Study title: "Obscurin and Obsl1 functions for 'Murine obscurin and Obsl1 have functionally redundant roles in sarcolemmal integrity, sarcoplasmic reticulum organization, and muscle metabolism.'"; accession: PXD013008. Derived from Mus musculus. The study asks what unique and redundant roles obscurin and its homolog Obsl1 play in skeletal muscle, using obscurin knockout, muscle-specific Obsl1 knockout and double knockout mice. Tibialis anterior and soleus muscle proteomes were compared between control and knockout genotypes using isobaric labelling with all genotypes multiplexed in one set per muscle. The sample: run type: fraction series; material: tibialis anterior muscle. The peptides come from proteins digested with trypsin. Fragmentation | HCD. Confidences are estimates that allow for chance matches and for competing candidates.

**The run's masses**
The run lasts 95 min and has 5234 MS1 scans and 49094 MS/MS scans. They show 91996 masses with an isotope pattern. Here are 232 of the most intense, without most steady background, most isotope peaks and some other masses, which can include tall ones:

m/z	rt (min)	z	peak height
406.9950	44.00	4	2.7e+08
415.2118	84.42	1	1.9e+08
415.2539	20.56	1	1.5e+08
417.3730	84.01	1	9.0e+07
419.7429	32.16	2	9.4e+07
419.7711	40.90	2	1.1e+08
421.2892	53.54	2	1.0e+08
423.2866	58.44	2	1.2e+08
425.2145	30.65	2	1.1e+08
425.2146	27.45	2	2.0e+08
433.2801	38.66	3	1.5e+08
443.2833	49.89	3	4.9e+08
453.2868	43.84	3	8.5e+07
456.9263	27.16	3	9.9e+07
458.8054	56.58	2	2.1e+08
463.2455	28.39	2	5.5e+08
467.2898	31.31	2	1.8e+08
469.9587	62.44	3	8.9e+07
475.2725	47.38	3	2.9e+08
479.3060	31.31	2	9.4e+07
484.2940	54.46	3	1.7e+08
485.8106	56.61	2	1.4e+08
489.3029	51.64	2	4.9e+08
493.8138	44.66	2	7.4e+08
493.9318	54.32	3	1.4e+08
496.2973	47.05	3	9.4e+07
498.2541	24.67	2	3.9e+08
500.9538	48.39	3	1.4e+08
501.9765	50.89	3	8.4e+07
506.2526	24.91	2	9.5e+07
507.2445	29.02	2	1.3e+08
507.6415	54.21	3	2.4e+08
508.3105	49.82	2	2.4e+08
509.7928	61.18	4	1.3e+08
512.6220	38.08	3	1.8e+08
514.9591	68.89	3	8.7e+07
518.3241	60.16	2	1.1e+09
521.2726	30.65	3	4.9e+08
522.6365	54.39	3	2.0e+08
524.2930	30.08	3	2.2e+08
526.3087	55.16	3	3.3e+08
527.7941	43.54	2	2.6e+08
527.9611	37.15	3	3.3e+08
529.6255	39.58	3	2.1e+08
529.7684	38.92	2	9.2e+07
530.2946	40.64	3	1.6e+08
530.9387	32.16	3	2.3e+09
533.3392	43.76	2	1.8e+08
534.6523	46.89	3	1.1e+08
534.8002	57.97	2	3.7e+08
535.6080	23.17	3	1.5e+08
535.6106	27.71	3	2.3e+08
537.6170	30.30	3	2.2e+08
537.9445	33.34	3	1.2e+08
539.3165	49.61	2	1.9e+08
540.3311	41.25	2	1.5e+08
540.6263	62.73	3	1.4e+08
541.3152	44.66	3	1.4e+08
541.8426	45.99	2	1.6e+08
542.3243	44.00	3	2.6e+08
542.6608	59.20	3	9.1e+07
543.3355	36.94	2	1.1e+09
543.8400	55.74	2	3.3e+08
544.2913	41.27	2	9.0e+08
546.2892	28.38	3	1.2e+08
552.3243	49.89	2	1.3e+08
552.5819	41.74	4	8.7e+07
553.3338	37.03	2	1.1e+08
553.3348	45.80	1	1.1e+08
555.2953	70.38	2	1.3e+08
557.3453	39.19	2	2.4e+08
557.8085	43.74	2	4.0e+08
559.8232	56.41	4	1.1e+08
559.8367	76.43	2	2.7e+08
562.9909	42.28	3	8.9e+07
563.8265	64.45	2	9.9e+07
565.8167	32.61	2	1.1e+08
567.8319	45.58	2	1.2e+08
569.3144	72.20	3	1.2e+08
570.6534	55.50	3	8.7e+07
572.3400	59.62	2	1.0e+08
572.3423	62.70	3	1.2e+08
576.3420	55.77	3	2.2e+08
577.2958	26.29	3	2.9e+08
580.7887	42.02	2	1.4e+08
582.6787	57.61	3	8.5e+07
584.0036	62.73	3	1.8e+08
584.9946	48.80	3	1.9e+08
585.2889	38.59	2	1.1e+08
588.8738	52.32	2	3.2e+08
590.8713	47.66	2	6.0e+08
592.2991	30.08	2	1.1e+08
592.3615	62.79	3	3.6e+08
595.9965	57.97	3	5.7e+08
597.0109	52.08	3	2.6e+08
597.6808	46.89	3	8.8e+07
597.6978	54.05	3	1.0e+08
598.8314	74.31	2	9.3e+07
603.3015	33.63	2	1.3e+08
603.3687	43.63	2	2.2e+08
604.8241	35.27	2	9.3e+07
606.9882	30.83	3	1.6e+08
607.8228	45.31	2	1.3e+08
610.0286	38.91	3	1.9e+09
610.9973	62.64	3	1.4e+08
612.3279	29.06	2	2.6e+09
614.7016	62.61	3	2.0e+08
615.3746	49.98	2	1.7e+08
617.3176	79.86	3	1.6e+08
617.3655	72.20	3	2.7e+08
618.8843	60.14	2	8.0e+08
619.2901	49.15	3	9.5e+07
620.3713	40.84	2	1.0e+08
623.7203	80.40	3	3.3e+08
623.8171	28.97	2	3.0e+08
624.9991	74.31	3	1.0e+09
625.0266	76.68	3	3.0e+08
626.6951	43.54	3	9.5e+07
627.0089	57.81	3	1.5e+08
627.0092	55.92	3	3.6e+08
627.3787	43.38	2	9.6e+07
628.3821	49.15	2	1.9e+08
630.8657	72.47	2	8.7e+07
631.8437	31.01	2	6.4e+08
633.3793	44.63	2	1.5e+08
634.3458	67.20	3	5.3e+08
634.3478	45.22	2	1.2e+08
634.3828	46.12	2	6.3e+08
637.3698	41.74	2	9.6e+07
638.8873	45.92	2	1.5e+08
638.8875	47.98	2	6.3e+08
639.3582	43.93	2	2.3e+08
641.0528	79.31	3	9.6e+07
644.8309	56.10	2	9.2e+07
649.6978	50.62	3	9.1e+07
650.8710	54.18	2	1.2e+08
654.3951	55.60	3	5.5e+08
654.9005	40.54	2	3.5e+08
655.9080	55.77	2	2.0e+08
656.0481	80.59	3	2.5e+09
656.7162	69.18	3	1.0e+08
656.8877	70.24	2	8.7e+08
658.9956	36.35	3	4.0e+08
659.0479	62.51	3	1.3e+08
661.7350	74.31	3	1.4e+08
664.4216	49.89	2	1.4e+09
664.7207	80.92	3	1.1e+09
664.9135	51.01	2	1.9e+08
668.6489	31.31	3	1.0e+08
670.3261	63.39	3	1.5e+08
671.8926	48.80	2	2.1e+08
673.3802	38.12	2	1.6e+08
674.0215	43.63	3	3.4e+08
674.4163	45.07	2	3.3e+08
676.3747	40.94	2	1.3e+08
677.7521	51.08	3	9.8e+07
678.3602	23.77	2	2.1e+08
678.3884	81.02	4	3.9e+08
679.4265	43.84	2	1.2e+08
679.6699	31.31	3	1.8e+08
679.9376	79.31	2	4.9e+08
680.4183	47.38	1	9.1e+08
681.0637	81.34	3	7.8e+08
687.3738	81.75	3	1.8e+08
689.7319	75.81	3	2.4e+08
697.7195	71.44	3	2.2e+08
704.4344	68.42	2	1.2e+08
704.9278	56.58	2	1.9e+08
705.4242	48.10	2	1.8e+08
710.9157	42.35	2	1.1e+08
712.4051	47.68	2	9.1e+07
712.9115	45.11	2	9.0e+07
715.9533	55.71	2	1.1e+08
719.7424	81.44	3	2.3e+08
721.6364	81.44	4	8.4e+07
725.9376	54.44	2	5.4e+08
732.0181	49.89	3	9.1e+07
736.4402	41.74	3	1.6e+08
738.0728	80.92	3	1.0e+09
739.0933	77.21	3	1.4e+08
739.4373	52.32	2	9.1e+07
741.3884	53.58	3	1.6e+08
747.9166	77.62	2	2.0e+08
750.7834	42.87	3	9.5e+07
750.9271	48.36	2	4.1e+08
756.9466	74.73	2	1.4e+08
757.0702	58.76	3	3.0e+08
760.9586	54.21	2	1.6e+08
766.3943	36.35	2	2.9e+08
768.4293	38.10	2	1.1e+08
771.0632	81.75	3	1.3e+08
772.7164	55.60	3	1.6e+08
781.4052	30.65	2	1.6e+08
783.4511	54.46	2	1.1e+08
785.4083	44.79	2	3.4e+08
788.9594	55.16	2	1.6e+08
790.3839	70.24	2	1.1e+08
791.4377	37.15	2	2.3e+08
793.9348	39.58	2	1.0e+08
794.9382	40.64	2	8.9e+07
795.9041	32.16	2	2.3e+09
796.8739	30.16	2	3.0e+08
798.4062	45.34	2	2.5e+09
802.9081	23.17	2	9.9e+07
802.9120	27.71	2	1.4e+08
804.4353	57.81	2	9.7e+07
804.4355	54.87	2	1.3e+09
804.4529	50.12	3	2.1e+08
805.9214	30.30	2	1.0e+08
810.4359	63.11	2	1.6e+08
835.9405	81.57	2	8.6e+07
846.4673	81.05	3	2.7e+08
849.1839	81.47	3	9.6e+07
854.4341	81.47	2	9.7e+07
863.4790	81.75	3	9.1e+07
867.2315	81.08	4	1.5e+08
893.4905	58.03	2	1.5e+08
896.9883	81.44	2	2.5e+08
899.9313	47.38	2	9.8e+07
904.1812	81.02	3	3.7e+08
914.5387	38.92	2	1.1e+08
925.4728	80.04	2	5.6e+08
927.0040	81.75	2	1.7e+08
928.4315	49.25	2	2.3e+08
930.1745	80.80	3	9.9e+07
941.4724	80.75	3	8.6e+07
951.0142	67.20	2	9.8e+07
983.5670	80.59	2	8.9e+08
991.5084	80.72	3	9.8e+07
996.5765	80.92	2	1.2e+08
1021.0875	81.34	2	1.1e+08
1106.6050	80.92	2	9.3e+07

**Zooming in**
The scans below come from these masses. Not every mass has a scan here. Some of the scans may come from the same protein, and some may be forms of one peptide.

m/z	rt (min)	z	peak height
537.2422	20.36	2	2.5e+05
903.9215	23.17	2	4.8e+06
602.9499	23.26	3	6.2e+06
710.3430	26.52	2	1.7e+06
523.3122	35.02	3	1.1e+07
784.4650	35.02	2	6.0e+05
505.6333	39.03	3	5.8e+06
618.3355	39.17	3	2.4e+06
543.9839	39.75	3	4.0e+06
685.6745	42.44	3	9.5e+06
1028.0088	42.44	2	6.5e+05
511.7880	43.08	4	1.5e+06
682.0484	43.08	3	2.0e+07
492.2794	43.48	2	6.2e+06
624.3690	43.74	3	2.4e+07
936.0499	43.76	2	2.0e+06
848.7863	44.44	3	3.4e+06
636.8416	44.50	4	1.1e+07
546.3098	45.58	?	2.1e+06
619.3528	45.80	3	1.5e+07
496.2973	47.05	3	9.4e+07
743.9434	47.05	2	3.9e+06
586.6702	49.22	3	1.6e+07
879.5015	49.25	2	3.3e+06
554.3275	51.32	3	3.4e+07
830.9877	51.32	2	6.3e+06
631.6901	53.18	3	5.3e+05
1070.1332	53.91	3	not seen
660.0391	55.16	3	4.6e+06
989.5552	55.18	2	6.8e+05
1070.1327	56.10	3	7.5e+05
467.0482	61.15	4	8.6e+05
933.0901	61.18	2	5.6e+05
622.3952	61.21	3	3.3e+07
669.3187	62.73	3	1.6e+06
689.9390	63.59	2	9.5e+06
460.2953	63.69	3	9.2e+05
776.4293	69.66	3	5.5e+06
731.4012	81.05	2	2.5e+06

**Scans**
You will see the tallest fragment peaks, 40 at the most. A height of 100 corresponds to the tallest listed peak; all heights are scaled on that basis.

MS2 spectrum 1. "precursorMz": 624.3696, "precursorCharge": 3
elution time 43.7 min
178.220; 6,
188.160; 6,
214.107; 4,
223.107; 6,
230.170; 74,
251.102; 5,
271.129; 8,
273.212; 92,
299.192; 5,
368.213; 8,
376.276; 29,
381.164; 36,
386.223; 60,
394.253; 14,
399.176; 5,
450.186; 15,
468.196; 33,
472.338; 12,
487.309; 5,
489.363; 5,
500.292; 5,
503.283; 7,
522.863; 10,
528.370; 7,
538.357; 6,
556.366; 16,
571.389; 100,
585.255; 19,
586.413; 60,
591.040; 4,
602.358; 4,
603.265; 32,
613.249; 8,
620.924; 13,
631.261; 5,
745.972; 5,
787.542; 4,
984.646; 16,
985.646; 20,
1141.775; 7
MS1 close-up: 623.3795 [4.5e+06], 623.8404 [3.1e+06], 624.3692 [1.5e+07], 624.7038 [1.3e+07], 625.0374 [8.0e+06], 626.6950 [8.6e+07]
Interpretation: [+229.1629]-C[+47.9847]SYVPTK[+229.1629]PIK[+229.1629] (90%)
Labelled peaks: 376.276 = y1, 489.363 = y2, 586.413 = y3, 472.338 = y4(2+), 522.863 = y5(2+), 1141.775 = y6, 571.389 = y6(2+), 620.924 = y7(2+), 745.972 = y9(2+), 381.164 = b1, 468.196 = b2, 631.261 = b3, 450.186 = b2-H2O, 613.249 = b3-H2O, 603.265 = a3, 223.107 = int SY-CO, 251.102 = int SY, 538.357 = int PTK[+229.1629]-H2O, 556.366 = int PTK[+229.1629], 230.170 = tag ion

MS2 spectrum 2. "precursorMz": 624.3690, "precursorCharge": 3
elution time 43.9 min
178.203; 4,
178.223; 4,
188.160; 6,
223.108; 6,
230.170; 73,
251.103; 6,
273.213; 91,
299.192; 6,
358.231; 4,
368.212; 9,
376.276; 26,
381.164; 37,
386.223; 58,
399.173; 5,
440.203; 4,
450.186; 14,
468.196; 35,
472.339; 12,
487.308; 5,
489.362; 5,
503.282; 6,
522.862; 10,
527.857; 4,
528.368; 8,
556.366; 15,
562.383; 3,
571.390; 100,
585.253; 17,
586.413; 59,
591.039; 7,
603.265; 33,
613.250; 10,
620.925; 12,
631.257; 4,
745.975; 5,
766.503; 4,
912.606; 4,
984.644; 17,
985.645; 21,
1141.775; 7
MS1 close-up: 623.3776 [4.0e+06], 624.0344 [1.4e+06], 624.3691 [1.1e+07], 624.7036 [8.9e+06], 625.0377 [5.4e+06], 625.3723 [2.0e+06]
The same precursor as scan 1 and at about the same time. Shared peaks include scan 1's y2, y3, y4(2+), y5(2+), y6, y6(2+), y7(2+) and y9(2+).
Interpretation: [+229.1629]-C[+47.9847]SYVPTK[+229.1629]PIK[+229.1629] (90%)
Labelled peaks: 376.276 = y1, 489.362 = y2, 586.413 = y3, 472.339 = y4(2+), 522.862 = y5(2+), 1141.775 = y6, 571.390 = y6(2+), 620.925 = y7(2+), 745.975 = y9(2+), 381.164 = b1, 468.196 = b2, 631.257 = b3, 562.383 = y6-H2O(2+), 450.186 = b2-H2O, 613.250 = b3-H2O, 440.203 = a2, 603.265 = a3, 223.108 = int SY-CO, 251.103 = int SY, 556.366 = int PTK[+229.1629], 766.503 = int PTK[+229.1629]PI, 230.170 = tag ion

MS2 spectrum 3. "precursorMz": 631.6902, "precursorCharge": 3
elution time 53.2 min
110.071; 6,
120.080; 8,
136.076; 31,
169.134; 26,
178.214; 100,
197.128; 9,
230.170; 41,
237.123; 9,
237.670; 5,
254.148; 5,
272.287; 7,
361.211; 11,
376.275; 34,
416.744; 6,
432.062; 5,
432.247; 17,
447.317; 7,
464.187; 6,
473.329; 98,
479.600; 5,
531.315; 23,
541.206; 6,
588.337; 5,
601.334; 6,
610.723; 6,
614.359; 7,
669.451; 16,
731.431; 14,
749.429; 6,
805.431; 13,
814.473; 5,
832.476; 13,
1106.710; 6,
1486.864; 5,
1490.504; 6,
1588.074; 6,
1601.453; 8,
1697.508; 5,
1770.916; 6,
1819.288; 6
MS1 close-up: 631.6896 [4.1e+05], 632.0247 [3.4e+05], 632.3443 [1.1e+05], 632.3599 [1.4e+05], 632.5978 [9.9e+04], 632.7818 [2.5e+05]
Interpretation: [+229.1629]-MAVTVTYGGDPVPK[+229.1629] (99%)
Labelled peaks: 376.275 = y1, 473.329 = y2, 669.451 = y4, 361.211 = b1, 432.247 = b2, 531.315 = b3, 731.431 = b5, 832.476 = b6, 614.359 = b4-H2O, 814.473 = b6-H2O, 169.134 = int PV-CO, 197.128 = int PV, 136.076 = Imm-Y, 230.170 = tag ion

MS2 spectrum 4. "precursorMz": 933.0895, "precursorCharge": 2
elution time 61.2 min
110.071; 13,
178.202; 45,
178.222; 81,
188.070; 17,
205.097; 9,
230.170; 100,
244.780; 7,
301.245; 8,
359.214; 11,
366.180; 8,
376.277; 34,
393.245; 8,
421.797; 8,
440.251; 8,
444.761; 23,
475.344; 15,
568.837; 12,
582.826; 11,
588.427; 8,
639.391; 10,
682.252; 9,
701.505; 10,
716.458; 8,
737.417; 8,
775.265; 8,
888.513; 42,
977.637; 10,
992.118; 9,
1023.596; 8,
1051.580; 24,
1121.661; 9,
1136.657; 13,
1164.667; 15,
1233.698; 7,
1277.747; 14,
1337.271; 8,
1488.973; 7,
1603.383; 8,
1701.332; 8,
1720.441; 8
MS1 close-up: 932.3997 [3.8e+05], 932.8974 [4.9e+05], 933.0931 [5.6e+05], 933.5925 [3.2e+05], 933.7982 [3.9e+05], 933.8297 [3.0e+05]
Interpretation: [+229.1629]-EK[+229.1629]GDYILIVK[+229.1629] (99%)
Labelled peaks: 376.277 = y1, 475.344 = y2, 588.427 = y3, 701.505 = y4, 359.214 = b1, 716.458 = b2, 888.513 = b4, 1051.580 = b5, 1164.667 = b6, 582.826 = b6(2+), 1277.747 = b7, 639.391 = b7(2+), 1488.973 = y9-H2O, 230.170 = tag ion

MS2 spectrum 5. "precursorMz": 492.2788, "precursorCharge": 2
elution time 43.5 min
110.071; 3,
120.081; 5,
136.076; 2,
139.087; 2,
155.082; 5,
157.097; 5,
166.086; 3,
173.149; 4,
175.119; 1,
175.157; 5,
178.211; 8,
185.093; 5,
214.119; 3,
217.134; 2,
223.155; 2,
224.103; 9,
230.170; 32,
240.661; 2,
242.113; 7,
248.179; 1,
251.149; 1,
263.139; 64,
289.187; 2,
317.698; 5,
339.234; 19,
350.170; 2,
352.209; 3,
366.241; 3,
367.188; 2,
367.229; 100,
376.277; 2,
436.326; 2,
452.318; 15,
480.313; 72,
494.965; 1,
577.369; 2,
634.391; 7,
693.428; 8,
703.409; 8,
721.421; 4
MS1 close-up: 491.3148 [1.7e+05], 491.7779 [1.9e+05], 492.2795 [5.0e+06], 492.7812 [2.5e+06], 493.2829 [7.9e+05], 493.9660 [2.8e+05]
Interpretation: [+229.1629]-HIPGSPF (99%)
Labelled peaks: 166.086 = y1, 263.139 = y2, 350.170 = y3, 367.229 = b1, 480.313 = b2, 577.369 = b3, 634.391 = b4, 317.698 = b4(2+), 721.421 = b5, 703.409 = b5-H2O, 352.209 = b5-H2O(2+), 339.234 = a1, 452.318 = a2, 693.428 = a5, 155.082 = int PG, 157.097 = int SP-CO, 185.093 = int SP, 224.103 = int PGS-H2O, 242.113 = int PGS, 110.071 = Imm-H, 120.081 = Imm-F, 230.170 = tag ion

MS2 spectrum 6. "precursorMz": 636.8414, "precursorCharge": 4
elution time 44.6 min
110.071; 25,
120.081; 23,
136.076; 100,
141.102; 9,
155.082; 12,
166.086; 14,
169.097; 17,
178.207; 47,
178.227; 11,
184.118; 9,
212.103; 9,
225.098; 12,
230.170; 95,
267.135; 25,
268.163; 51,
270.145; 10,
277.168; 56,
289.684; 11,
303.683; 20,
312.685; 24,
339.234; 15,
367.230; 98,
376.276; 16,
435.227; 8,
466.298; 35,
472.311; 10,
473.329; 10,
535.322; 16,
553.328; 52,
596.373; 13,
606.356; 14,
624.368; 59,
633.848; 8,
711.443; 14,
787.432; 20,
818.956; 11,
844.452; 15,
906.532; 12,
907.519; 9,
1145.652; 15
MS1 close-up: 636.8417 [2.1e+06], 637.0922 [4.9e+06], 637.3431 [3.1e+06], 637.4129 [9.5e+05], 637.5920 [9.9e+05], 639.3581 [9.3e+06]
Interpretation: [+229.1629]-HVSAYGPGLSHGM[+15.9949]VNK[+229.1629]PATF (65%); else [+229.1629]-HVSAYGP[+15.9949]GLSHGMVNK[+229.1629]PATF (30%)
Too few site-determining ions to place the modification firmly.
Labelled peaks for the leading candidate: 166.086 = y1, 267.135 = y2, 435.227 = y4, 906.532 = y6, 367.230 = b1, 184.118 = b1(2+), 466.298 = b2, 553.328 = b3, 277.168 = b3(2+), 624.368 = b4, 312.685 = b4(2+), 787.432 = b5, 844.452 = b6, 1145.652 = y9-CH4SO, 535.322 = b3-H2O, 268.163 = b3-H2O(2+), 606.356 = b4-H2O, 303.683 = b4-H2O(2+), 339.234 = a1, 596.373 = a4, 141.102 = int PA-CO, 155.082 = int GP, 169.097 = int PA, 212.103 = int GPG, 225.098 = int SH, 270.145 = int PAT, 472.311 = int NK[+229.1629], 110.071 = Imm-H, 120.081 = Imm-F, 136.076 = Imm-Y, 230.170 = tag ion

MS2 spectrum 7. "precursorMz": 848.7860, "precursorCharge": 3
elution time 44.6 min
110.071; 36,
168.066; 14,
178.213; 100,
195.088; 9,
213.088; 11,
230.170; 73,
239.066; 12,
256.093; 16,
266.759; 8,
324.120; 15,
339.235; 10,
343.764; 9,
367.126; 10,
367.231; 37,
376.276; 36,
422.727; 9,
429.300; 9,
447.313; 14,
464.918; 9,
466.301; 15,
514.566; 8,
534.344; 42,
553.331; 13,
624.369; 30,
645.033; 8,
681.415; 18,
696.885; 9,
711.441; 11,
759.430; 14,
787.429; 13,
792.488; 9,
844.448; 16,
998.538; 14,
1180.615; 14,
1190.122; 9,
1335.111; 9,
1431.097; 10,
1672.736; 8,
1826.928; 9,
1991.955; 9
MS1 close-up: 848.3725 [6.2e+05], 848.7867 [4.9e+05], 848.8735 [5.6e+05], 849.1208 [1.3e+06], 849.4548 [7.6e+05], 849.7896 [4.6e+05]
Interpretation: [+229.1629]-HVSAYGPGLSHGM[+15.9949]VNK[+229.1629]PATF (85%); else another sequence or form (15%)
Labelled peaks: 792.488 = y5, 367.231 = b1, 466.301 = b2, 553.331 = b3, 624.369 = b4, 787.429 = b5, 844.448 = b6, 422.727 = b6(2+), 998.538 = b8, 1190.122 = b19(2+), 1180.615 = b10-H2O, 339.235 = a1, 110.071 = Imm-H, 230.170 = tag ion

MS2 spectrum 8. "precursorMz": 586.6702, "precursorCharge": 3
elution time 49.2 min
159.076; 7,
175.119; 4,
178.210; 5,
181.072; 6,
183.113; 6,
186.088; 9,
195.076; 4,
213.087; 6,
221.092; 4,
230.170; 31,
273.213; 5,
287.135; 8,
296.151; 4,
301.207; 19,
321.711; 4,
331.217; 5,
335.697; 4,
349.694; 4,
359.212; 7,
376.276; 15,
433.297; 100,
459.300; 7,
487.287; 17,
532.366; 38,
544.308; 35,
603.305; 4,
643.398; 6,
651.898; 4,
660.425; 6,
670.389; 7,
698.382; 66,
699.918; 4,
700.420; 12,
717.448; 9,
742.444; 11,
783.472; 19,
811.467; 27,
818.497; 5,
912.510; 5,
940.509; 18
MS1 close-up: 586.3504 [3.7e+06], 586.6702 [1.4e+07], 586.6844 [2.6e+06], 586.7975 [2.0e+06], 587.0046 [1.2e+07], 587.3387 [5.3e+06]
Interpretation: [+229.1629]-AWGPGLETGQVGK[+229.1629] (99%)
Labelled peaks: 376.276 = y1, 433.297 = y2, 532.366 = y3, 660.425 = y4, 717.448 = y5, 818.497 = y6, 301.207 = b1, 487.287 = b2, 544.308 = b3, 698.382 = b5, 811.467 = b6, 940.509 = b7, 643.398 = y4-NH3, 700.420 = y5-NH3, 273.213 = a1, 670.389 = a5, 783.472 = a6, 912.510 = a7, 159.076 = int TG, 186.088 = int GQ, 287.135 = int TGQ, 230.170 = tag ion

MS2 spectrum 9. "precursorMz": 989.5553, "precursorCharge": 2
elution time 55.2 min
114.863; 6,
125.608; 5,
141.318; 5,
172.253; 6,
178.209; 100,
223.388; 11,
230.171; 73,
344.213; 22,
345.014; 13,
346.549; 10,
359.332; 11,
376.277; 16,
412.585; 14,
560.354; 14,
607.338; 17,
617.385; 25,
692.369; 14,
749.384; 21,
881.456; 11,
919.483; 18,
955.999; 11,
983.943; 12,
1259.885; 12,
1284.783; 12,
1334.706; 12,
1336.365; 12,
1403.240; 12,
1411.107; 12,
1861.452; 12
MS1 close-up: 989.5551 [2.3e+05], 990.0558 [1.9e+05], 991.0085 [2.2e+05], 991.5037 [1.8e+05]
Interpretation: [+229.1629]-NAGYGGLGLSIEGPSK[+229.1629] (90%)
Labelled peaks: 376.277 = y1, 560.354 = y3, 617.385 = y4, 344.213 = b1, 692.369 = b5, 749.384 = b6, 919.483 = b8, 230.171 = tag ion

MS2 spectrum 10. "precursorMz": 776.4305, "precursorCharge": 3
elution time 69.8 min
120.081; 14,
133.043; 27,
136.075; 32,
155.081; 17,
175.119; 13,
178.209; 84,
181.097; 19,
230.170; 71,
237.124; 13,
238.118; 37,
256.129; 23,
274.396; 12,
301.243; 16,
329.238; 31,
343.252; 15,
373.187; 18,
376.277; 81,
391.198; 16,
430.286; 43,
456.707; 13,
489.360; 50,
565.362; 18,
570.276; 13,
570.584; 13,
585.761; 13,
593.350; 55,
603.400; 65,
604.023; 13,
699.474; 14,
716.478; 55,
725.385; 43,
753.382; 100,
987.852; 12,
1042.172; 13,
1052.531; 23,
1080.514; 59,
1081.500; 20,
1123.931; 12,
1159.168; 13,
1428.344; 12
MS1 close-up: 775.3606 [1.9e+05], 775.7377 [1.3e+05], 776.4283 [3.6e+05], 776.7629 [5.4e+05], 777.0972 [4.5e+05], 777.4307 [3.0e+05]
Interpretation: [+229.1629]-VTYC[+57.0215]PTEPGTYIINIK[+229.1629] (99%)
Labelled peaks: 376.277 = y1, 489.360 = y2, 603.400 = y3, 716.478 = y4, 329.238 = b1, 430.286 = b2, 593.350 = b3, 753.382 = b4, 1080.514 = b7, 301.243 = a1, 565.362 = a3, 725.385 = a4, 1052.531 = a7, 155.081 = int PG, 238.118 = int PGT-H2O, 256.129 = int PGT, 133.043 = Imm-C(cam), 136.075 = Imm-Y, 230.170 = tag ion

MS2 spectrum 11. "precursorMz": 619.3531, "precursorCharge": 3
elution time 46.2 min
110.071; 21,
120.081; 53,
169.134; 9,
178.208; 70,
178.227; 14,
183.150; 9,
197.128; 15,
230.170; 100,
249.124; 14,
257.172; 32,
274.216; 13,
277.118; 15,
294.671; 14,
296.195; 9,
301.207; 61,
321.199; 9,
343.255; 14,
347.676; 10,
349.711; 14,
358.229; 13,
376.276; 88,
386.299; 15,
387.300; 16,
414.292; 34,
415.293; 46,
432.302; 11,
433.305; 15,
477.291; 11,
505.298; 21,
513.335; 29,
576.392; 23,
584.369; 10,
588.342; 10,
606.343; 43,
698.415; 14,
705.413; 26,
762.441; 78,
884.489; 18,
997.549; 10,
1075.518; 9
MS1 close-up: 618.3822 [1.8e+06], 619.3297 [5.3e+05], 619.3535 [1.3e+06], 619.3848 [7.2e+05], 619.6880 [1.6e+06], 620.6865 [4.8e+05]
Interpretation: [+229.1629]-QFTVGPLGEGGAHK[+229.1629] (99%)
Labelled peaks: 376.276 = y1, 513.335 = y2, 257.172 = y2(2+), 584.369 = y3, 321.199 = y4(2+), 698.415 = y5, 349.711 = y5(2+), 884.489 = y7, 997.549 = y8, 358.229 = b1, 505.298 = b2, 606.343 = b3, 705.413 = b4, 762.441 = b5, 588.342 = b3-H2O, 249.124 = int FT, 110.071 = Imm-H, 120.081 = Imm-F, 230.170 = tag ion

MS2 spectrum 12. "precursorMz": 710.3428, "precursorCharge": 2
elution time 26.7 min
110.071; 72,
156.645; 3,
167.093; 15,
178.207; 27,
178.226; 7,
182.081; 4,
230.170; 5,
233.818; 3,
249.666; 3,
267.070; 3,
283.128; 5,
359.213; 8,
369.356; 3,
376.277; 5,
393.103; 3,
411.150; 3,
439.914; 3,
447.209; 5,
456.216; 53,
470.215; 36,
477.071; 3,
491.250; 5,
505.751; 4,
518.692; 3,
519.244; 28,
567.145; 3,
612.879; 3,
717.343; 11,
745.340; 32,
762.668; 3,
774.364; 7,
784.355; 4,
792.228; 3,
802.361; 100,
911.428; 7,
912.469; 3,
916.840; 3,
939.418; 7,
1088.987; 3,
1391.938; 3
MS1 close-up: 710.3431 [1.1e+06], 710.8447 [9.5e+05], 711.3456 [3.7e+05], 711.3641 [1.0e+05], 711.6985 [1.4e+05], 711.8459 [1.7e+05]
Interpretation: [+229.1629]-EC[+57.0215]PEGHVVTY (99%)
Labelled peaks: 182.081 = y1, 283.128 = y2, 359.213 = b1, 519.244 = b2, 745.340 = b4, 802.361 = b5, 939.418 = b6, 470.215 = b6(2+), 784.355 = b5-H2O, 491.250 = a2, 717.343 = a4, 774.364 = a5, 911.428 = a6, 110.071 = Imm-H, 230.170 = tag ion

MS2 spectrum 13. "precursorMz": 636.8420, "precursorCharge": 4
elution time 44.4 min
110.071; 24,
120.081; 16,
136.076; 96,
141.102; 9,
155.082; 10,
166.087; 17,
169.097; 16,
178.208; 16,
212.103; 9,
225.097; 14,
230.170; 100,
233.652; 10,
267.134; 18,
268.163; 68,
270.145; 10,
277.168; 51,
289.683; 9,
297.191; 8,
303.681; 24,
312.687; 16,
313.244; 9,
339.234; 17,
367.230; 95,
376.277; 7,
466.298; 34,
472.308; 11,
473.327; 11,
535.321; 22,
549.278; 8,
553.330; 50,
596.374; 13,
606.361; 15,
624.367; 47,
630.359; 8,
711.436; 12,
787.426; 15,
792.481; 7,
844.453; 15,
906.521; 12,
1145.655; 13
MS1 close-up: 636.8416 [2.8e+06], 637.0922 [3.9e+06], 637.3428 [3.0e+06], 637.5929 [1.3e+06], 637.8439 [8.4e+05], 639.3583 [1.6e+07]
The same neutral mass as scan 7, in a different charge state and at about the same time. The peaks in common include that scan's b1, b2, b3, b4, b5, b6 and y5.
Interpretation: [+229.1629]-HVSAYGPGLSHGM[+15.9949]VNK[+229.1629]PATF (70%); else [+229.1629]-HVSAYGP[+15.9949]GLSHGMVNK[+229.1629]PATF (30%)
Too few site-determining ions to place the modification firmly.
Labelled peaks for the leading candidate: 166.087 = y1, 267.134 = y2, 792.481 = y5, 906.521 = y6, 367.230 = b1, 466.298 = b2, 233.652 = b2(2+), 553.330 = b3, 277.168 = b3(2+), 624.367 = b4, 312.687 = b4(2+), 787.426 = b5, 844.453 = b6, 1145.655 = y9-CH4SO, 535.321 = b3-H2O, 268.163 = b3-H2O(2+), 606.361 = b4-H2O, 303.681 = b4-H2O(2+), 339.234 = a1, 596.374 = a4, 141.102 = int PA-CO, 155.082 = int GP, 169.097 = int PA, 212.103 = int GPG, 225.097 = int SH, 270.145 = int PAT, 472.308 = int NK[+229.1629], 549.278 = int PGLSHG, 110.071 = Imm-H, 120.081 = Imm-F, 136.076 = Imm-Y, 230.170 = tag ion

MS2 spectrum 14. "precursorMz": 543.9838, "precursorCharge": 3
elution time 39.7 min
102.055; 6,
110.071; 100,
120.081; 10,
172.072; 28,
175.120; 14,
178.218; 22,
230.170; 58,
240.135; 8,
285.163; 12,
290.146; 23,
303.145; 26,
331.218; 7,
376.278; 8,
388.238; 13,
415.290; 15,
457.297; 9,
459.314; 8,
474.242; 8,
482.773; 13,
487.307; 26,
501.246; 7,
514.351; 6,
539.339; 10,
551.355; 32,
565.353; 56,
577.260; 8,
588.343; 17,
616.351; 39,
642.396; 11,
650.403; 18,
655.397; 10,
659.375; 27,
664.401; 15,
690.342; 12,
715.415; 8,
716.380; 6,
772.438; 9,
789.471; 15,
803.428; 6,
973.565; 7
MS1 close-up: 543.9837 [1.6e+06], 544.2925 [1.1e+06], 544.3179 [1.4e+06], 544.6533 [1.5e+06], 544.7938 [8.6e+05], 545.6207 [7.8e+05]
Interpretation: [+229.1629]-TGVEVGK[+229.1629]PTHF (99%)
Labelled peaks: 303.145 = y2, 501.246 = y4, 331.218 = b1, 388.238 = b2, 487.307 = b3, 616.351 = b4, 715.415 = b5, 772.438 = b6, 565.353 = b7(2+), 664.401 = b9(2+), 655.397 = b9-H2O(2+), 459.314 = a3, 514.351 = int VGK[+229.1629], 102.055 = Imm-E, 110.071 = Imm-H, 120.081 = Imm-F, 230.170 = tag ion

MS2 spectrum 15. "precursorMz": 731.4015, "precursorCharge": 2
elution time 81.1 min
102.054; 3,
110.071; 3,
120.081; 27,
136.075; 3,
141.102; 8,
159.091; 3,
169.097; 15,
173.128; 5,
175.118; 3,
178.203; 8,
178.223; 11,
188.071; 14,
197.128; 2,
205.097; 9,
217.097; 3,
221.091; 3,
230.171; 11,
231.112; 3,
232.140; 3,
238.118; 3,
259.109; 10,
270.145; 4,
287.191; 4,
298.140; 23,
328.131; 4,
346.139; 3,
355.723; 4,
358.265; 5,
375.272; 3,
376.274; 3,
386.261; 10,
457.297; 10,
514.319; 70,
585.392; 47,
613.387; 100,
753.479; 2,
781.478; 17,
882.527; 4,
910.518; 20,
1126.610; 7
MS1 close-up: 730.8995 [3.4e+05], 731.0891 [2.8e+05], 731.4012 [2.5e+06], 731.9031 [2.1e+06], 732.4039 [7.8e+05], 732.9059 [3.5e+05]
Interpretation: [+229.1629]-GVAGVPAEFSIW (99%)
Labelled peaks: 205.097 = y1, 287.191 = b1, 386.261 = b2, 457.297 = b3, 514.319 = b4, 613.387 = b5, 781.478 = b7, 910.518 = b8, 1126.610 = b10-H2O, 358.265 = a2, 585.392 = a5, 753.479 = a7, 882.527 = a8, 141.102 = int PA-CO, 169.097 = int PA, 197.128 = int VP, 298.140 = int PAE, 102.054 = Imm-E, 120.081 = Imm-F, 159.091 = Imm-W, 230.171 = tag ion

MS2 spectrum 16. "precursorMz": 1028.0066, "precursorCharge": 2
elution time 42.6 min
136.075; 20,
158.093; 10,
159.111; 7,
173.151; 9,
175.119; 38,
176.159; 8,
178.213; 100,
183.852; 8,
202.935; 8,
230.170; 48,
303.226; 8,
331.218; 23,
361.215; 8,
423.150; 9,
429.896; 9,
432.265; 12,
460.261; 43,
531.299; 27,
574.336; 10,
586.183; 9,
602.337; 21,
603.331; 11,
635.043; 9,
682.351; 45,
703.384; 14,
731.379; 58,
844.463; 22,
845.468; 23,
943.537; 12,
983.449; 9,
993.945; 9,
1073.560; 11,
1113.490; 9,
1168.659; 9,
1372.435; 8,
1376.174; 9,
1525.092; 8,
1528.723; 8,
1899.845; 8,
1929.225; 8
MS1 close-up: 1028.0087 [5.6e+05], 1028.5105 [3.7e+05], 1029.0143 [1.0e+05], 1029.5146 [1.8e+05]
Interpretation: [+229.1629]-TEAAEIVEGEDSAYSVR (99%)
Labelled peaks: 175.119 = y1, 361.215 = y3, 682.351 = y6, 983.449 = y9, 331.218 = b1, 460.261 = b2, 531.299 = b3, 602.337 = b4, 731.379 = b5, 844.463 = b6, 943.537 = b7, 158.093 = y1-NH3, 303.226 = a1, 432.265 = a2, 703.384 = a5, 136.075 = Imm-Y, 230.170 = tag ion, 845.468 = b6 iso1

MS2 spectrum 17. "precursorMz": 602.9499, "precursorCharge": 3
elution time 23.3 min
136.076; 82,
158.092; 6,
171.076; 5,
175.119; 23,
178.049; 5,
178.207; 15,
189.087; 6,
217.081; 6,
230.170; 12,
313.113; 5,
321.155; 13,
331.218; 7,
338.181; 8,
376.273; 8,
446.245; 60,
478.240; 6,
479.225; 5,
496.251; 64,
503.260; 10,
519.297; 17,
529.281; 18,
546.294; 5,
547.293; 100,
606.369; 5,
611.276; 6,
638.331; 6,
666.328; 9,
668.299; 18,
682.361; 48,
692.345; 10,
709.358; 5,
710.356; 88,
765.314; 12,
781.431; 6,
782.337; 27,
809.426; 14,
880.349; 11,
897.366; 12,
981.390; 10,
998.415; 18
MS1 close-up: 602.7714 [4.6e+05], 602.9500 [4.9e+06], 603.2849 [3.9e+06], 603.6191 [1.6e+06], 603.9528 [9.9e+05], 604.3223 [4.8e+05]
Interpretation: [+229.1629]-TDTYVTDNGDGTYR (99%)
Labelled peaks: 175.119 = y1, 338.181 = y2, 496.251 = y4, 611.276 = y5, 668.299 = y6, 782.337 = y7, 897.366 = y8, 998.415 = y9, 331.218 = b1, 446.245 = b2, 547.293 = b3, 710.356 = b4, 809.426 = b5, 158.092 = y1-NH3, 321.155 = y2-NH3, 478.240 = y4-H2O, 479.225 = y4-NH3, 765.314 = y7-NH3, 880.349 = y8-NH3, 981.390 = y9-NH3, 529.281 = b3-H2O, 692.345 = b4-H2O, 519.297 = a3, 682.361 = a4, 781.431 = a5, 189.087 = int DT-CO, 217.081 = int DT, 136.076 = Imm-Y, 230.170 = tag ion

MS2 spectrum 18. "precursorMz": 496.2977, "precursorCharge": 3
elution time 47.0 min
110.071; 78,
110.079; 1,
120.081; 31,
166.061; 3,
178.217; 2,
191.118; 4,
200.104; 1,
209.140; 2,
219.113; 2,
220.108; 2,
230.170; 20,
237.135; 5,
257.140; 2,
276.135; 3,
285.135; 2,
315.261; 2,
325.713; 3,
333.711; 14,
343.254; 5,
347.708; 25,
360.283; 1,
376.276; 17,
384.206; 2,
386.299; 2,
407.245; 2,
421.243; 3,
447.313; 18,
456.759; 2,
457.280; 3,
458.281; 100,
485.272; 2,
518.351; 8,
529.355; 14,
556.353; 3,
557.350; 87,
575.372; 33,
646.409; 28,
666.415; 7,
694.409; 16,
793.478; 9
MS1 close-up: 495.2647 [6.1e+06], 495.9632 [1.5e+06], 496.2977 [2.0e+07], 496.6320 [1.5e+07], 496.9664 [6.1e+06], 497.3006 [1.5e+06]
Interpretation: [+229.1629]-LDVHFAGAAK[+229.1629] (99%)
Labelled peaks: 376.276 = y1, 447.313 = y2, 518.351 = y3, 575.372 = y4, 646.409 = y5, 793.478 = y6, 343.254 = b1, 458.281 = b2, 557.350 = b3, 694.409 = b4, 347.708 = b4(2+), 421.243 = b5(2+), 456.759 = b6(2+), 485.272 = b7(2+), 315.261 = a1, 529.355 = a3, 666.415 = a4, 191.118 = int FA-CO, 200.104 = int AGA, 209.140 = int VH-CO, 219.113 = int FA, 237.135 = int VH, 257.140 = int HF-CO, 276.135 = int FAG, 285.135 = int HF, 384.206 = int VHF, 110.071 = Imm-H, 120.081 = Imm-F, 230.170 = tag ion

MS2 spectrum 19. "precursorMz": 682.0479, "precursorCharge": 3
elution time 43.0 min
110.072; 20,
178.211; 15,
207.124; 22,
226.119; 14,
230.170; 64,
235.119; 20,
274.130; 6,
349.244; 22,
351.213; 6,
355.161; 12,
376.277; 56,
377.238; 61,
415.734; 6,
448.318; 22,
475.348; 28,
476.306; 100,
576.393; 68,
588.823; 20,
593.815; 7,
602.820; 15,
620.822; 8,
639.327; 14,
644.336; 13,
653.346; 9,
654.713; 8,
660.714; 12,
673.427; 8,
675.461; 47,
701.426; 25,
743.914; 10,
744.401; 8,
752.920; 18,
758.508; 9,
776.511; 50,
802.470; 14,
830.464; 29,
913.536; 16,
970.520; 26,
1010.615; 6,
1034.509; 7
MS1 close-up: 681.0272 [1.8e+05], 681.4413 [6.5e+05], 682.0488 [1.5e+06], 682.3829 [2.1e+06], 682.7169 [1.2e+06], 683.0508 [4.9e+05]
Interpretation: [+229.1629]-FVPQEM[+15.9949]GPHTVTVK[+229.1629] (99%)
Labelled peaks: 376.277 = y1, 475.348 = y2, 576.393 = y3, 675.461 = y4, 776.511 = y5, 1010.615 = y7, 377.238 = b1, 476.306 = b2, 701.426 = b4, 830.464 = b5, 1034.509 = b7, 758.508 = y5-H2O, 970.520 = b7-CH4SO, 349.244 = a1, 448.318 = a2, 673.427 = a4, 802.470 = a5, 660.714 = precursor-CH4SO(3+), 207.124 = int PH-CO, 226.119 = int PQ, 235.119 = int PH, 355.161 = int PQE, 110.072 = Imm-H, 230.170 = tag ion

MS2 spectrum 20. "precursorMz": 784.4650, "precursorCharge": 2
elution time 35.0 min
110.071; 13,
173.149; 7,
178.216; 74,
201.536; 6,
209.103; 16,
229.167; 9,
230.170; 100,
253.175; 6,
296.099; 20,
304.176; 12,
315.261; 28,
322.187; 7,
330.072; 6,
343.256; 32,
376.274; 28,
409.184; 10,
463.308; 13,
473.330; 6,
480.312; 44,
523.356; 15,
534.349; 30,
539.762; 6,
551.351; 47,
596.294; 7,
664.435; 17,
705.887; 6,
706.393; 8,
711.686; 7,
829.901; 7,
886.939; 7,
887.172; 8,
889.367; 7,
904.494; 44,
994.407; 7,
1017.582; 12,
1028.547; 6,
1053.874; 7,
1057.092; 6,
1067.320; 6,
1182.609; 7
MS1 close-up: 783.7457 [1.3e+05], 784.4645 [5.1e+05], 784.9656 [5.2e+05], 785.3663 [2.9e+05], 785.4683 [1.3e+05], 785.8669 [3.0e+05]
Interpretation: [+229.1629]-IHALPTGDASK[+229.1629] (99%)
Labelled peaks: 376.274 = y1, 463.308 = y2, 534.349 = y3, 706.393 = y5, 904.494 = y7, 1017.582 = y8, 343.256 = b1, 480.312 = b2, 551.351 = b3, 664.435 = b4, 315.261 = a1, 523.356 = a3, 209.103 = int HA, 322.187 = int HAL, 110.071 = Imm-H, 230.170 = tag ion

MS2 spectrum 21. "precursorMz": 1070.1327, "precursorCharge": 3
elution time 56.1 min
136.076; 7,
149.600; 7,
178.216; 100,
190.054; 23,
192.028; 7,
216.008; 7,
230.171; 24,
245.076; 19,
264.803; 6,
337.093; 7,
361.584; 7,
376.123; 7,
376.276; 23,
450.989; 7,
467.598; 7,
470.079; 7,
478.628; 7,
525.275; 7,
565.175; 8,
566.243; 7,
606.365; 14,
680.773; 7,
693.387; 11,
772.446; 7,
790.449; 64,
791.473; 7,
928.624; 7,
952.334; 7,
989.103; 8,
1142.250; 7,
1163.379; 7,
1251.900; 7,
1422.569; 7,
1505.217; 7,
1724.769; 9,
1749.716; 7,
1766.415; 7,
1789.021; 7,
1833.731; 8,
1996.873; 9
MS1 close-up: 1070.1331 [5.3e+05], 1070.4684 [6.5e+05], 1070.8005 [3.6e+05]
Interpretation: [+42.0106]-M[+15.9949]M[+15.9949]NNSNYSDASGLGLVDEADEMPSTEK[+229.1629] (85%); else another sequence or form (15%)
Labelled peaks: 376.276 = y1, 606.365 = y3, 790.449 = y5, 190.054 = b1, 337.093 = b2, 565.175 = b4, 772.446 = y5-H2O, 136.076 = Imm-Y, 230.171 = tag ion

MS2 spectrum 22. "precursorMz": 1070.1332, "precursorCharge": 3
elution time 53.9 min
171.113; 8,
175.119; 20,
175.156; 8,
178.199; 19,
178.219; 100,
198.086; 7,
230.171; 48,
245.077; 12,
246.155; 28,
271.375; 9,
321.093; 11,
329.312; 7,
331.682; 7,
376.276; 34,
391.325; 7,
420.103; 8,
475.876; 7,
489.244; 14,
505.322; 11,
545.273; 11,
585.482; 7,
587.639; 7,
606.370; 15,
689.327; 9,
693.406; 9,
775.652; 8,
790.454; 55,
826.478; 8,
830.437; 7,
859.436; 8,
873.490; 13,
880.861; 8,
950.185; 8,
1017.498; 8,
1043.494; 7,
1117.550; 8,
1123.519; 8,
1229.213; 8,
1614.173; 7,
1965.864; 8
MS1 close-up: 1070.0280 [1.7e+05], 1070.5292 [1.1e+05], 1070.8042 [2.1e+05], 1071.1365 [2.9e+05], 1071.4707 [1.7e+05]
Interpretation: [+42.0106]-MM[+15.9949]NNSNYSDASGLGLVDEADEM[+15.9949]PSTEK[+229.1629] (35%); else [+42.0106]-M[+15.9949]MNNSNYSDASGLGLVDEADEM[+15.9949]PSTEK[+229.1629] (20%); else another sequence or form (45%)
Too few site-determining ions to place the modification firmly.
Labelled peaks for the leading candidate: 376.276 = y1, 505.322 = y2, 606.370 = y3, 693.406 = y4, 790.454 = y5, 321.093 = b2, 873.490 = y6-CH4SO, 230.171 = tag ion

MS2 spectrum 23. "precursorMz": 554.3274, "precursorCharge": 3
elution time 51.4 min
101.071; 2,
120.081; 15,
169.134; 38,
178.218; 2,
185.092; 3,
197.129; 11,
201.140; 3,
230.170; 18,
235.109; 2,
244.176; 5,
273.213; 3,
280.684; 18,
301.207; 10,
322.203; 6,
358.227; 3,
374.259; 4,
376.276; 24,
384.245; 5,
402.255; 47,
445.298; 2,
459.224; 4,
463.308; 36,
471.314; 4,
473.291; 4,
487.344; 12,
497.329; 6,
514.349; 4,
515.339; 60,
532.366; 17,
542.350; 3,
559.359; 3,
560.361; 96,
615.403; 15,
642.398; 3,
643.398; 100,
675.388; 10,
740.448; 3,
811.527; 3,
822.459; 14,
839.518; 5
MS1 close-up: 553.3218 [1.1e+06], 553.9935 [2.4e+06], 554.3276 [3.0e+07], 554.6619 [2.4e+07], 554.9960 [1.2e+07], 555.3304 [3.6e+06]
Interpretation: [+229.1629]-ATIQPVFDPSK[+229.1629] (99%)
Labelled peaks: 376.276 = y1, 463.308 = y2, 560.361 = y3, 280.684 = y3(2+), 675.388 = y4, 822.459 = y5, 301.207 = b1, 402.255 = b2, 515.339 = b3, 643.398 = b4, 740.448 = b5, 839.518 = b6, 445.298 = y2-H2O, 542.350 = y3-H2O, 384.245 = b2-H2O, 497.329 = b3-H2O, 273.213 = a1, 374.259 = a2, 487.344 = a3, 615.403 = a4, 811.527 = a6, 169.134 = int PV-CO, 185.092 = int PS, 197.129 = int PV, 459.224 = int PVFD, 101.071 = Imm-Q, 120.081 = Imm-F, 230.170 = tag ion

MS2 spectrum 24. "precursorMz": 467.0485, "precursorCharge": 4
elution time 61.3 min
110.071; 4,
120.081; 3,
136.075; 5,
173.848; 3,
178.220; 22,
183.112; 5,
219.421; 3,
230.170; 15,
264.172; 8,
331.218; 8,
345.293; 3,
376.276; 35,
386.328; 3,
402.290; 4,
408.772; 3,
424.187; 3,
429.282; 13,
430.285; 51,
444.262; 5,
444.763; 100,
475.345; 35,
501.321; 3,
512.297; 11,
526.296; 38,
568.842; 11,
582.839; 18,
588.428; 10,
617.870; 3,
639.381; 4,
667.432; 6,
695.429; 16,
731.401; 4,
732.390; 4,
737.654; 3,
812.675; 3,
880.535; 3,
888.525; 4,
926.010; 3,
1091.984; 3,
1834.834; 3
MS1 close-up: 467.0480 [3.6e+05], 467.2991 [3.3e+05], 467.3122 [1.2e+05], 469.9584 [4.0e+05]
The same neutral mass as scan 4, in a different charge state and at about the same time. The peaks in common include scan 4's b4, b6(2+), b7(2+), y1, y2 and y3.
Interpretation: [+229.1629]-EK[+229.1629]GDYILIVK[+229.1629] (99%)
Labelled peaks: 376.276 = y1, 475.345 = y2, 588.428 = y3, 888.525 = b4, 444.763 = b4(2+), 526.296 = b5(2+), 582.839 = b6(2+), 639.381 = b7(2+), 331.218 = a1, 136.075 = Imm-Y, 230.170 = tag ion

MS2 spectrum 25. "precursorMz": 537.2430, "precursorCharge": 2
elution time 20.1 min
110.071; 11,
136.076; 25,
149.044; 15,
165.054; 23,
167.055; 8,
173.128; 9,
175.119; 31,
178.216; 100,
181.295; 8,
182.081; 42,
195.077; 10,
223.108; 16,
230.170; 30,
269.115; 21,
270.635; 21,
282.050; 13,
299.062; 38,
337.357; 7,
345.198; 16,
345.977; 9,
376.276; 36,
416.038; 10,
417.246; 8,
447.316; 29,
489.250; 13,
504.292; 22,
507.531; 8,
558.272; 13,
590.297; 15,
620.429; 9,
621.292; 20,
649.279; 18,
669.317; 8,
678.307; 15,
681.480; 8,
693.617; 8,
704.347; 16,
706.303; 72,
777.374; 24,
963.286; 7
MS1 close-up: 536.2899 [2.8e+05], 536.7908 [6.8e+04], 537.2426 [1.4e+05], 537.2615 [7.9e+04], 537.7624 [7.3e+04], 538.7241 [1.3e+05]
Interpretation: [+229.1629]-DGSC[+57.0215]GVSY (99%)
Labelled peaks: 182.081 = y1, 269.115 = y2, 345.198 = b1, 489.250 = b3, 649.279 = b4, 706.303 = b5, 678.307 = a5, 136.076 = Imm-Y, 230.170 = tag ion

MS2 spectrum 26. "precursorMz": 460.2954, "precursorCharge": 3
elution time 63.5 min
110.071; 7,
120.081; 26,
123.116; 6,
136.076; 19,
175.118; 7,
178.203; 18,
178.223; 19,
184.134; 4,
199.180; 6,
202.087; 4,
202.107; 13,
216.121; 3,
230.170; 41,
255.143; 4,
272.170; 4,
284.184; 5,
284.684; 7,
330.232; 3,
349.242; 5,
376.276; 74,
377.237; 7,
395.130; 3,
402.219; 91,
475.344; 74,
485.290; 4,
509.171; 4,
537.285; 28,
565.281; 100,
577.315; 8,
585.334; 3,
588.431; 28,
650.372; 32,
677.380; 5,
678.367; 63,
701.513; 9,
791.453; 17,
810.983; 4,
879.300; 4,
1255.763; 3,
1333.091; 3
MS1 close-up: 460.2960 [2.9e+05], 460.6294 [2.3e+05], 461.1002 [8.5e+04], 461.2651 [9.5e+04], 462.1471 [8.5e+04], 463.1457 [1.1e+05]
Relative to scan 4, the neutral mass is about 486.30 Da lighter. Recurring here: scan 4's y1, y2, y3 and y4. Moved by the same mass: that scan's b4 to 402.219 (b2 here), b5 to 565.281 (b3 here), b6 to 678.367 (b4 here), b7 to 791.453 (b5 here).
Interpretation: [+229.1629]-GDYILIVK[+229.1629] (99%)
Labelled peaks: 376.276 = y1, 475.344 = y2, 588.431 = y3, 701.513 = y4, 402.219 = b2, 565.281 = b3, 678.367 = b4, 791.453 = b5, 537.285 = a3, 650.372 = a4, 136.076 = Imm-Y, 230.170 = tag ion

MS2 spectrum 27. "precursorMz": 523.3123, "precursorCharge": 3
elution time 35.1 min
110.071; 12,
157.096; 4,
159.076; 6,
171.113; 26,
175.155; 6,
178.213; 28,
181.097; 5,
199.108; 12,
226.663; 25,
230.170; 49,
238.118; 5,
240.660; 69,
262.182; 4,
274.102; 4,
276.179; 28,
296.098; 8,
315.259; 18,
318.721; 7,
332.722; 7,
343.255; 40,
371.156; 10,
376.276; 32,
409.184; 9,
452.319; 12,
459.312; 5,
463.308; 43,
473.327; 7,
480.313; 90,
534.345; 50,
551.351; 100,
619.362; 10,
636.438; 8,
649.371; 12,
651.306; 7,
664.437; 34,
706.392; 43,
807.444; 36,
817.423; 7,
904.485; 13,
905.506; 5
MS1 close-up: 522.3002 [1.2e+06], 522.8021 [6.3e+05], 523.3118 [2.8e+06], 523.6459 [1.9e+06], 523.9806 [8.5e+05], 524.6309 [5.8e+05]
The same neutral mass as scan 20, at another charge and at about the same time. Recurring here: scan 20's b1, b2, b3, b4, y1, y2, y3 and y5.
Interpretation: [+229.1629]-IHALPTGDASK[+229.1629] (99%)
Labelled peaks: 376.276 = y1, 463.308 = y2, 534.345 = y3, 649.371 = y4, 706.392 = y5, 807.444 = y6, 343.255 = b1, 480.313 = b2, 240.660 = b2(2+), 551.351 = b3, 276.179 = b3(2+), 664.437 = b4, 332.722 = b4(2+), 315.259 = a1, 452.319 = a2, 636.438 = a4, 159.076 = int TG, 171.113 = int PT-CO, 181.097 = int PT-H2O, 199.108 = int PT, 274.102 = int TGD, 371.156 = int PTGD, 110.071 = Imm-H, 230.170 = tag ion

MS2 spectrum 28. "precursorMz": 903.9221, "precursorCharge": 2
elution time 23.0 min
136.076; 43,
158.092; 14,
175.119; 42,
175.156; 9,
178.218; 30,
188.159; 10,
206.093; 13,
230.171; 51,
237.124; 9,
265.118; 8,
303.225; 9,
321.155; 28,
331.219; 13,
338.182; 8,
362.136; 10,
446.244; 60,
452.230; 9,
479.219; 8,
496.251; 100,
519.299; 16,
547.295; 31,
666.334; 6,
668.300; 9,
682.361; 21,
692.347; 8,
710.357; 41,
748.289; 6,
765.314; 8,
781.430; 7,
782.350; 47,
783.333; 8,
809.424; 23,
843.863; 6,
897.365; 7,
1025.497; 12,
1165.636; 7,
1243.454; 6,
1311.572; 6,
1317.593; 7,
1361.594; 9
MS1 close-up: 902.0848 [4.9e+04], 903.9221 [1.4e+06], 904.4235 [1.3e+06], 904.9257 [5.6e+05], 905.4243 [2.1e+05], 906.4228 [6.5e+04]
The same neutral mass as scan 17, at another charge and at about the same time. The peaks in common include scan 17's b4, b5, y1, y2, y4, y6, y7 and y8.
Interpretation: [+229.1629]-TDTYVTDNGDGTYR (99%)
Labelled peaks: 175.119 = y1, 338.182 = y2, 496.251 = y4, 668.300 = y6, 782.350 = y7, 897.365 = y8, 1361.594 = y12, 331.219 = b1, 446.244 = b2, 547.295 = b3, 710.357 = b4, 809.424 = b5, 1025.497 = b7, 158.092 = y1-NH3, 321.155 = y2-NH3, 479.219 = y4-NH3, 765.314 = y7-NH3, 692.347 = b4-H2O, 303.225 = a1, 519.299 = a3, 682.361 = a4, 781.430 = a5, 237.124 = int TY-CO, 265.118 = int TY, 136.076 = Imm-Y, 230.171 = tag ion

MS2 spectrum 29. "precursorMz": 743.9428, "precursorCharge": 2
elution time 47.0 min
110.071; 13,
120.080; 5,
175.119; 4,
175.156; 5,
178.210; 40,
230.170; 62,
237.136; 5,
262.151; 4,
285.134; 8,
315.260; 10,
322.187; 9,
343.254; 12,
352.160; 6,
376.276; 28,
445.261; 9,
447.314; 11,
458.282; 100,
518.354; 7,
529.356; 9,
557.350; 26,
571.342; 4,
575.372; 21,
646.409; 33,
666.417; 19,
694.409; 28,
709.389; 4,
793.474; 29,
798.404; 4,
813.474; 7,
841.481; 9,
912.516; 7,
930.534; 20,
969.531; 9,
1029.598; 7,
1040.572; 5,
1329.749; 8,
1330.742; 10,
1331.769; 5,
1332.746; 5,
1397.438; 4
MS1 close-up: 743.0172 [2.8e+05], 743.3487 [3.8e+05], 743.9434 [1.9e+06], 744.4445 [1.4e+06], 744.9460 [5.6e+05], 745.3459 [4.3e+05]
The same neutral mass as scan 18, in a different charge state and at about the same time. Shared peaks include scan 18's b3, b4, y1, y2, y3, y4, y5 and y6.
Interpretation: [+229.1629]-LDVHFAGAAK[+229.1629] (99%)
Labelled peaks: 376.276 = y1, 447.314 = y2, 518.354 = y3, 575.372 = y4, 646.409 = y5, 793.474 = y6, 930.534 = y7, 1029.598 = y8, 343.254 = b1, 458.282 = b2, 557.350 = b3, 694.409 = b4, 841.481 = b5, 912.516 = b6, 969.531 = b7, 1040.572 = b8, 315.260 = a1, 529.356 = a3, 666.417 = a4, 237.136 = int VH, 285.134 = int HF, 352.160 = int DVH, 110.071 = Imm-H, 120.080 = Imm-F, 230.170 = tag ion

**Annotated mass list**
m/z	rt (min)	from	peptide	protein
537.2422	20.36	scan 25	[+229.1629]-DGSC[+57.0215]GVSY	Flnc
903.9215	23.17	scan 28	[+229.1629]-TDTYVTDNGDGTYR	Flnc
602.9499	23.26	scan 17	[+229.1629]-TDTYVTDNGDGTYR	Flnc
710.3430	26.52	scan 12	[+229.1629]-EC[+57.0215]PEGHVVTY	Flnc
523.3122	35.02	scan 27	[+229.1629]-IHALPTGDASK[+229.1629]	Flnc
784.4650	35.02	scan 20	[+229.1629]-IHALPTGDASK[+229.1629]	Flnc
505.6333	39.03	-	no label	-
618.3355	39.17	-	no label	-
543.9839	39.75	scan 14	[+229.1629]-TGVEVGK[+229.1629]PTHF	Flnc
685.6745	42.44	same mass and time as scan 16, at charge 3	[+229.1629]-TEAAEIVEGEDSAYSVR	Flnc
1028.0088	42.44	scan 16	[+229.1629]-TEAAEIVEGEDSAYSVR	Flnc
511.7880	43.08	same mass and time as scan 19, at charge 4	[+229.1629]-FVPQEM[+15.9949]GPHTVTVK[+229.1629]	Flnc
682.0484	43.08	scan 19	[+229.1629]-FVPQEM[+15.9949]GPHTVTVK[+229.1629]	Flnc
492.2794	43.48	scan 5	[+229.1629]-HIPGSPF	Flnc (or a close relative)
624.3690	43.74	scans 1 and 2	[+229.1629]-C[+47.9847]SYVPTK[+229.1629]PIK[+229.1629]	Flnc
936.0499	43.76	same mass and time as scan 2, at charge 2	[+229.1629]-C[+47.9847]SYVPTK[+229.1629]PIK[+229.1629]	Flnc
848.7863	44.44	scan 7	[+229.1629]-HVSAYGPGLSHGM[+15.9949]VNK[+229.1629]PATF	Flnc
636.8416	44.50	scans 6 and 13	[+229.1629]-HVSAYGPGLSHGM[+15.9949]VNK[+229.1629]PATF (site uncertain)	Flnc
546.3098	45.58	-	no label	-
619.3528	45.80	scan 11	[+229.1629]-QFTVGPLGEGGAHK[+229.1629]	Flnc (or a close relative)
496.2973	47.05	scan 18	[+229.1629]-LDVHFAGAAK[+229.1629]	Flnc
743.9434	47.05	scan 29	[+229.1629]-LDVHFAGAAK[+229.1629]	Flnc
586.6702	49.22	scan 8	[+229.1629]-AWGPGLETGQVGK[+229.1629]	Flnc
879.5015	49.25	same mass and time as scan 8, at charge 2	[+229.1629]-AWGPGLETGQVGK[+229.1629]	Flnc
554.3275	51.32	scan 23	[+229.1629]-ATIQPVFDPSK[+229.1629]	Flnc
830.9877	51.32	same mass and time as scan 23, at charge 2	[+229.1629]-ATIQPVFDPSK[+229.1629]	Flnc
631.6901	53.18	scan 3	[+229.1629]-MAVTVTYGGDPVPK[+229.1629]	Flnc
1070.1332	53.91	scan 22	[+42.0106]-MM[+15.9949]NNSNYSDASGLGLVDEADEM[+15.9949]PSTEK[+229.1629] (only a guess)	Flnc, if the peptide is right
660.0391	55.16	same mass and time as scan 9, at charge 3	[+229.1629]-NAGYGGLGLSIEGPSK[+229.1629]	Flnc
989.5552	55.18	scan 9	[+229.1629]-NAGYGGLGLSIEGPSK[+229.1629]	Flnc
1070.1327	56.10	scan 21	[+42.0106]-M[+15.9949]M[+15.9949]NNSNYSDASGLGLVDEADEMPSTEK[+229.1629]	Flnc
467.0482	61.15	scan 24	[+229.1629]-EK[+229.1629]GDYILIVK[+229.1629]	Flnc
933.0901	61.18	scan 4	[+229.1629]-EK[+229.1629]GDYILIVK[+229.1629]	Flnc
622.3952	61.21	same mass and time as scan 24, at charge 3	[+229.1629]-EK[+229.1629]GDYILIVK[+229.1629]	Flnc
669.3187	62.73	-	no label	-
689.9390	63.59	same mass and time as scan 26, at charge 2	[+229.1629]-GDYILIVK[+229.1629]	Flnc
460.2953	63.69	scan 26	[+229.1629]-GDYILIVK[+229.1629]	Flnc
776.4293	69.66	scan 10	[+229.1629]-VTYC[+57.0215]PTEPGTYIINIK[+229.1629]	Flnc
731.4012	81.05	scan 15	[+229.1629]-GVAGVPAEFSIW	Flnc

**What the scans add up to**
- Scans 1, 2, 3, 4, 5, 6, 7, 8, 9, 10, 11, 12, 13, 14, 15, 16, 17, 18, 19, 20, 21, 23, 24, 25, 26, 27, 28 and 29: 21 peptides of Filamin-C (Flnc, Q8VHX6). These scans cover residues 1-27, 577-589, 729-738, 881-891, 903-912, 941-954, 1140-1146, 1148-1158, 1301-1314, 1629-1639, 1862-1881, 2069-2084, 2099-2114, 2262-2292, 2304-2317, 2328-2339, 2367-2374, 2555-2564 and 2701-2710 of its 2726 residues. 2 of the peptides could also come from a close relative. Scan 22 may belong here too.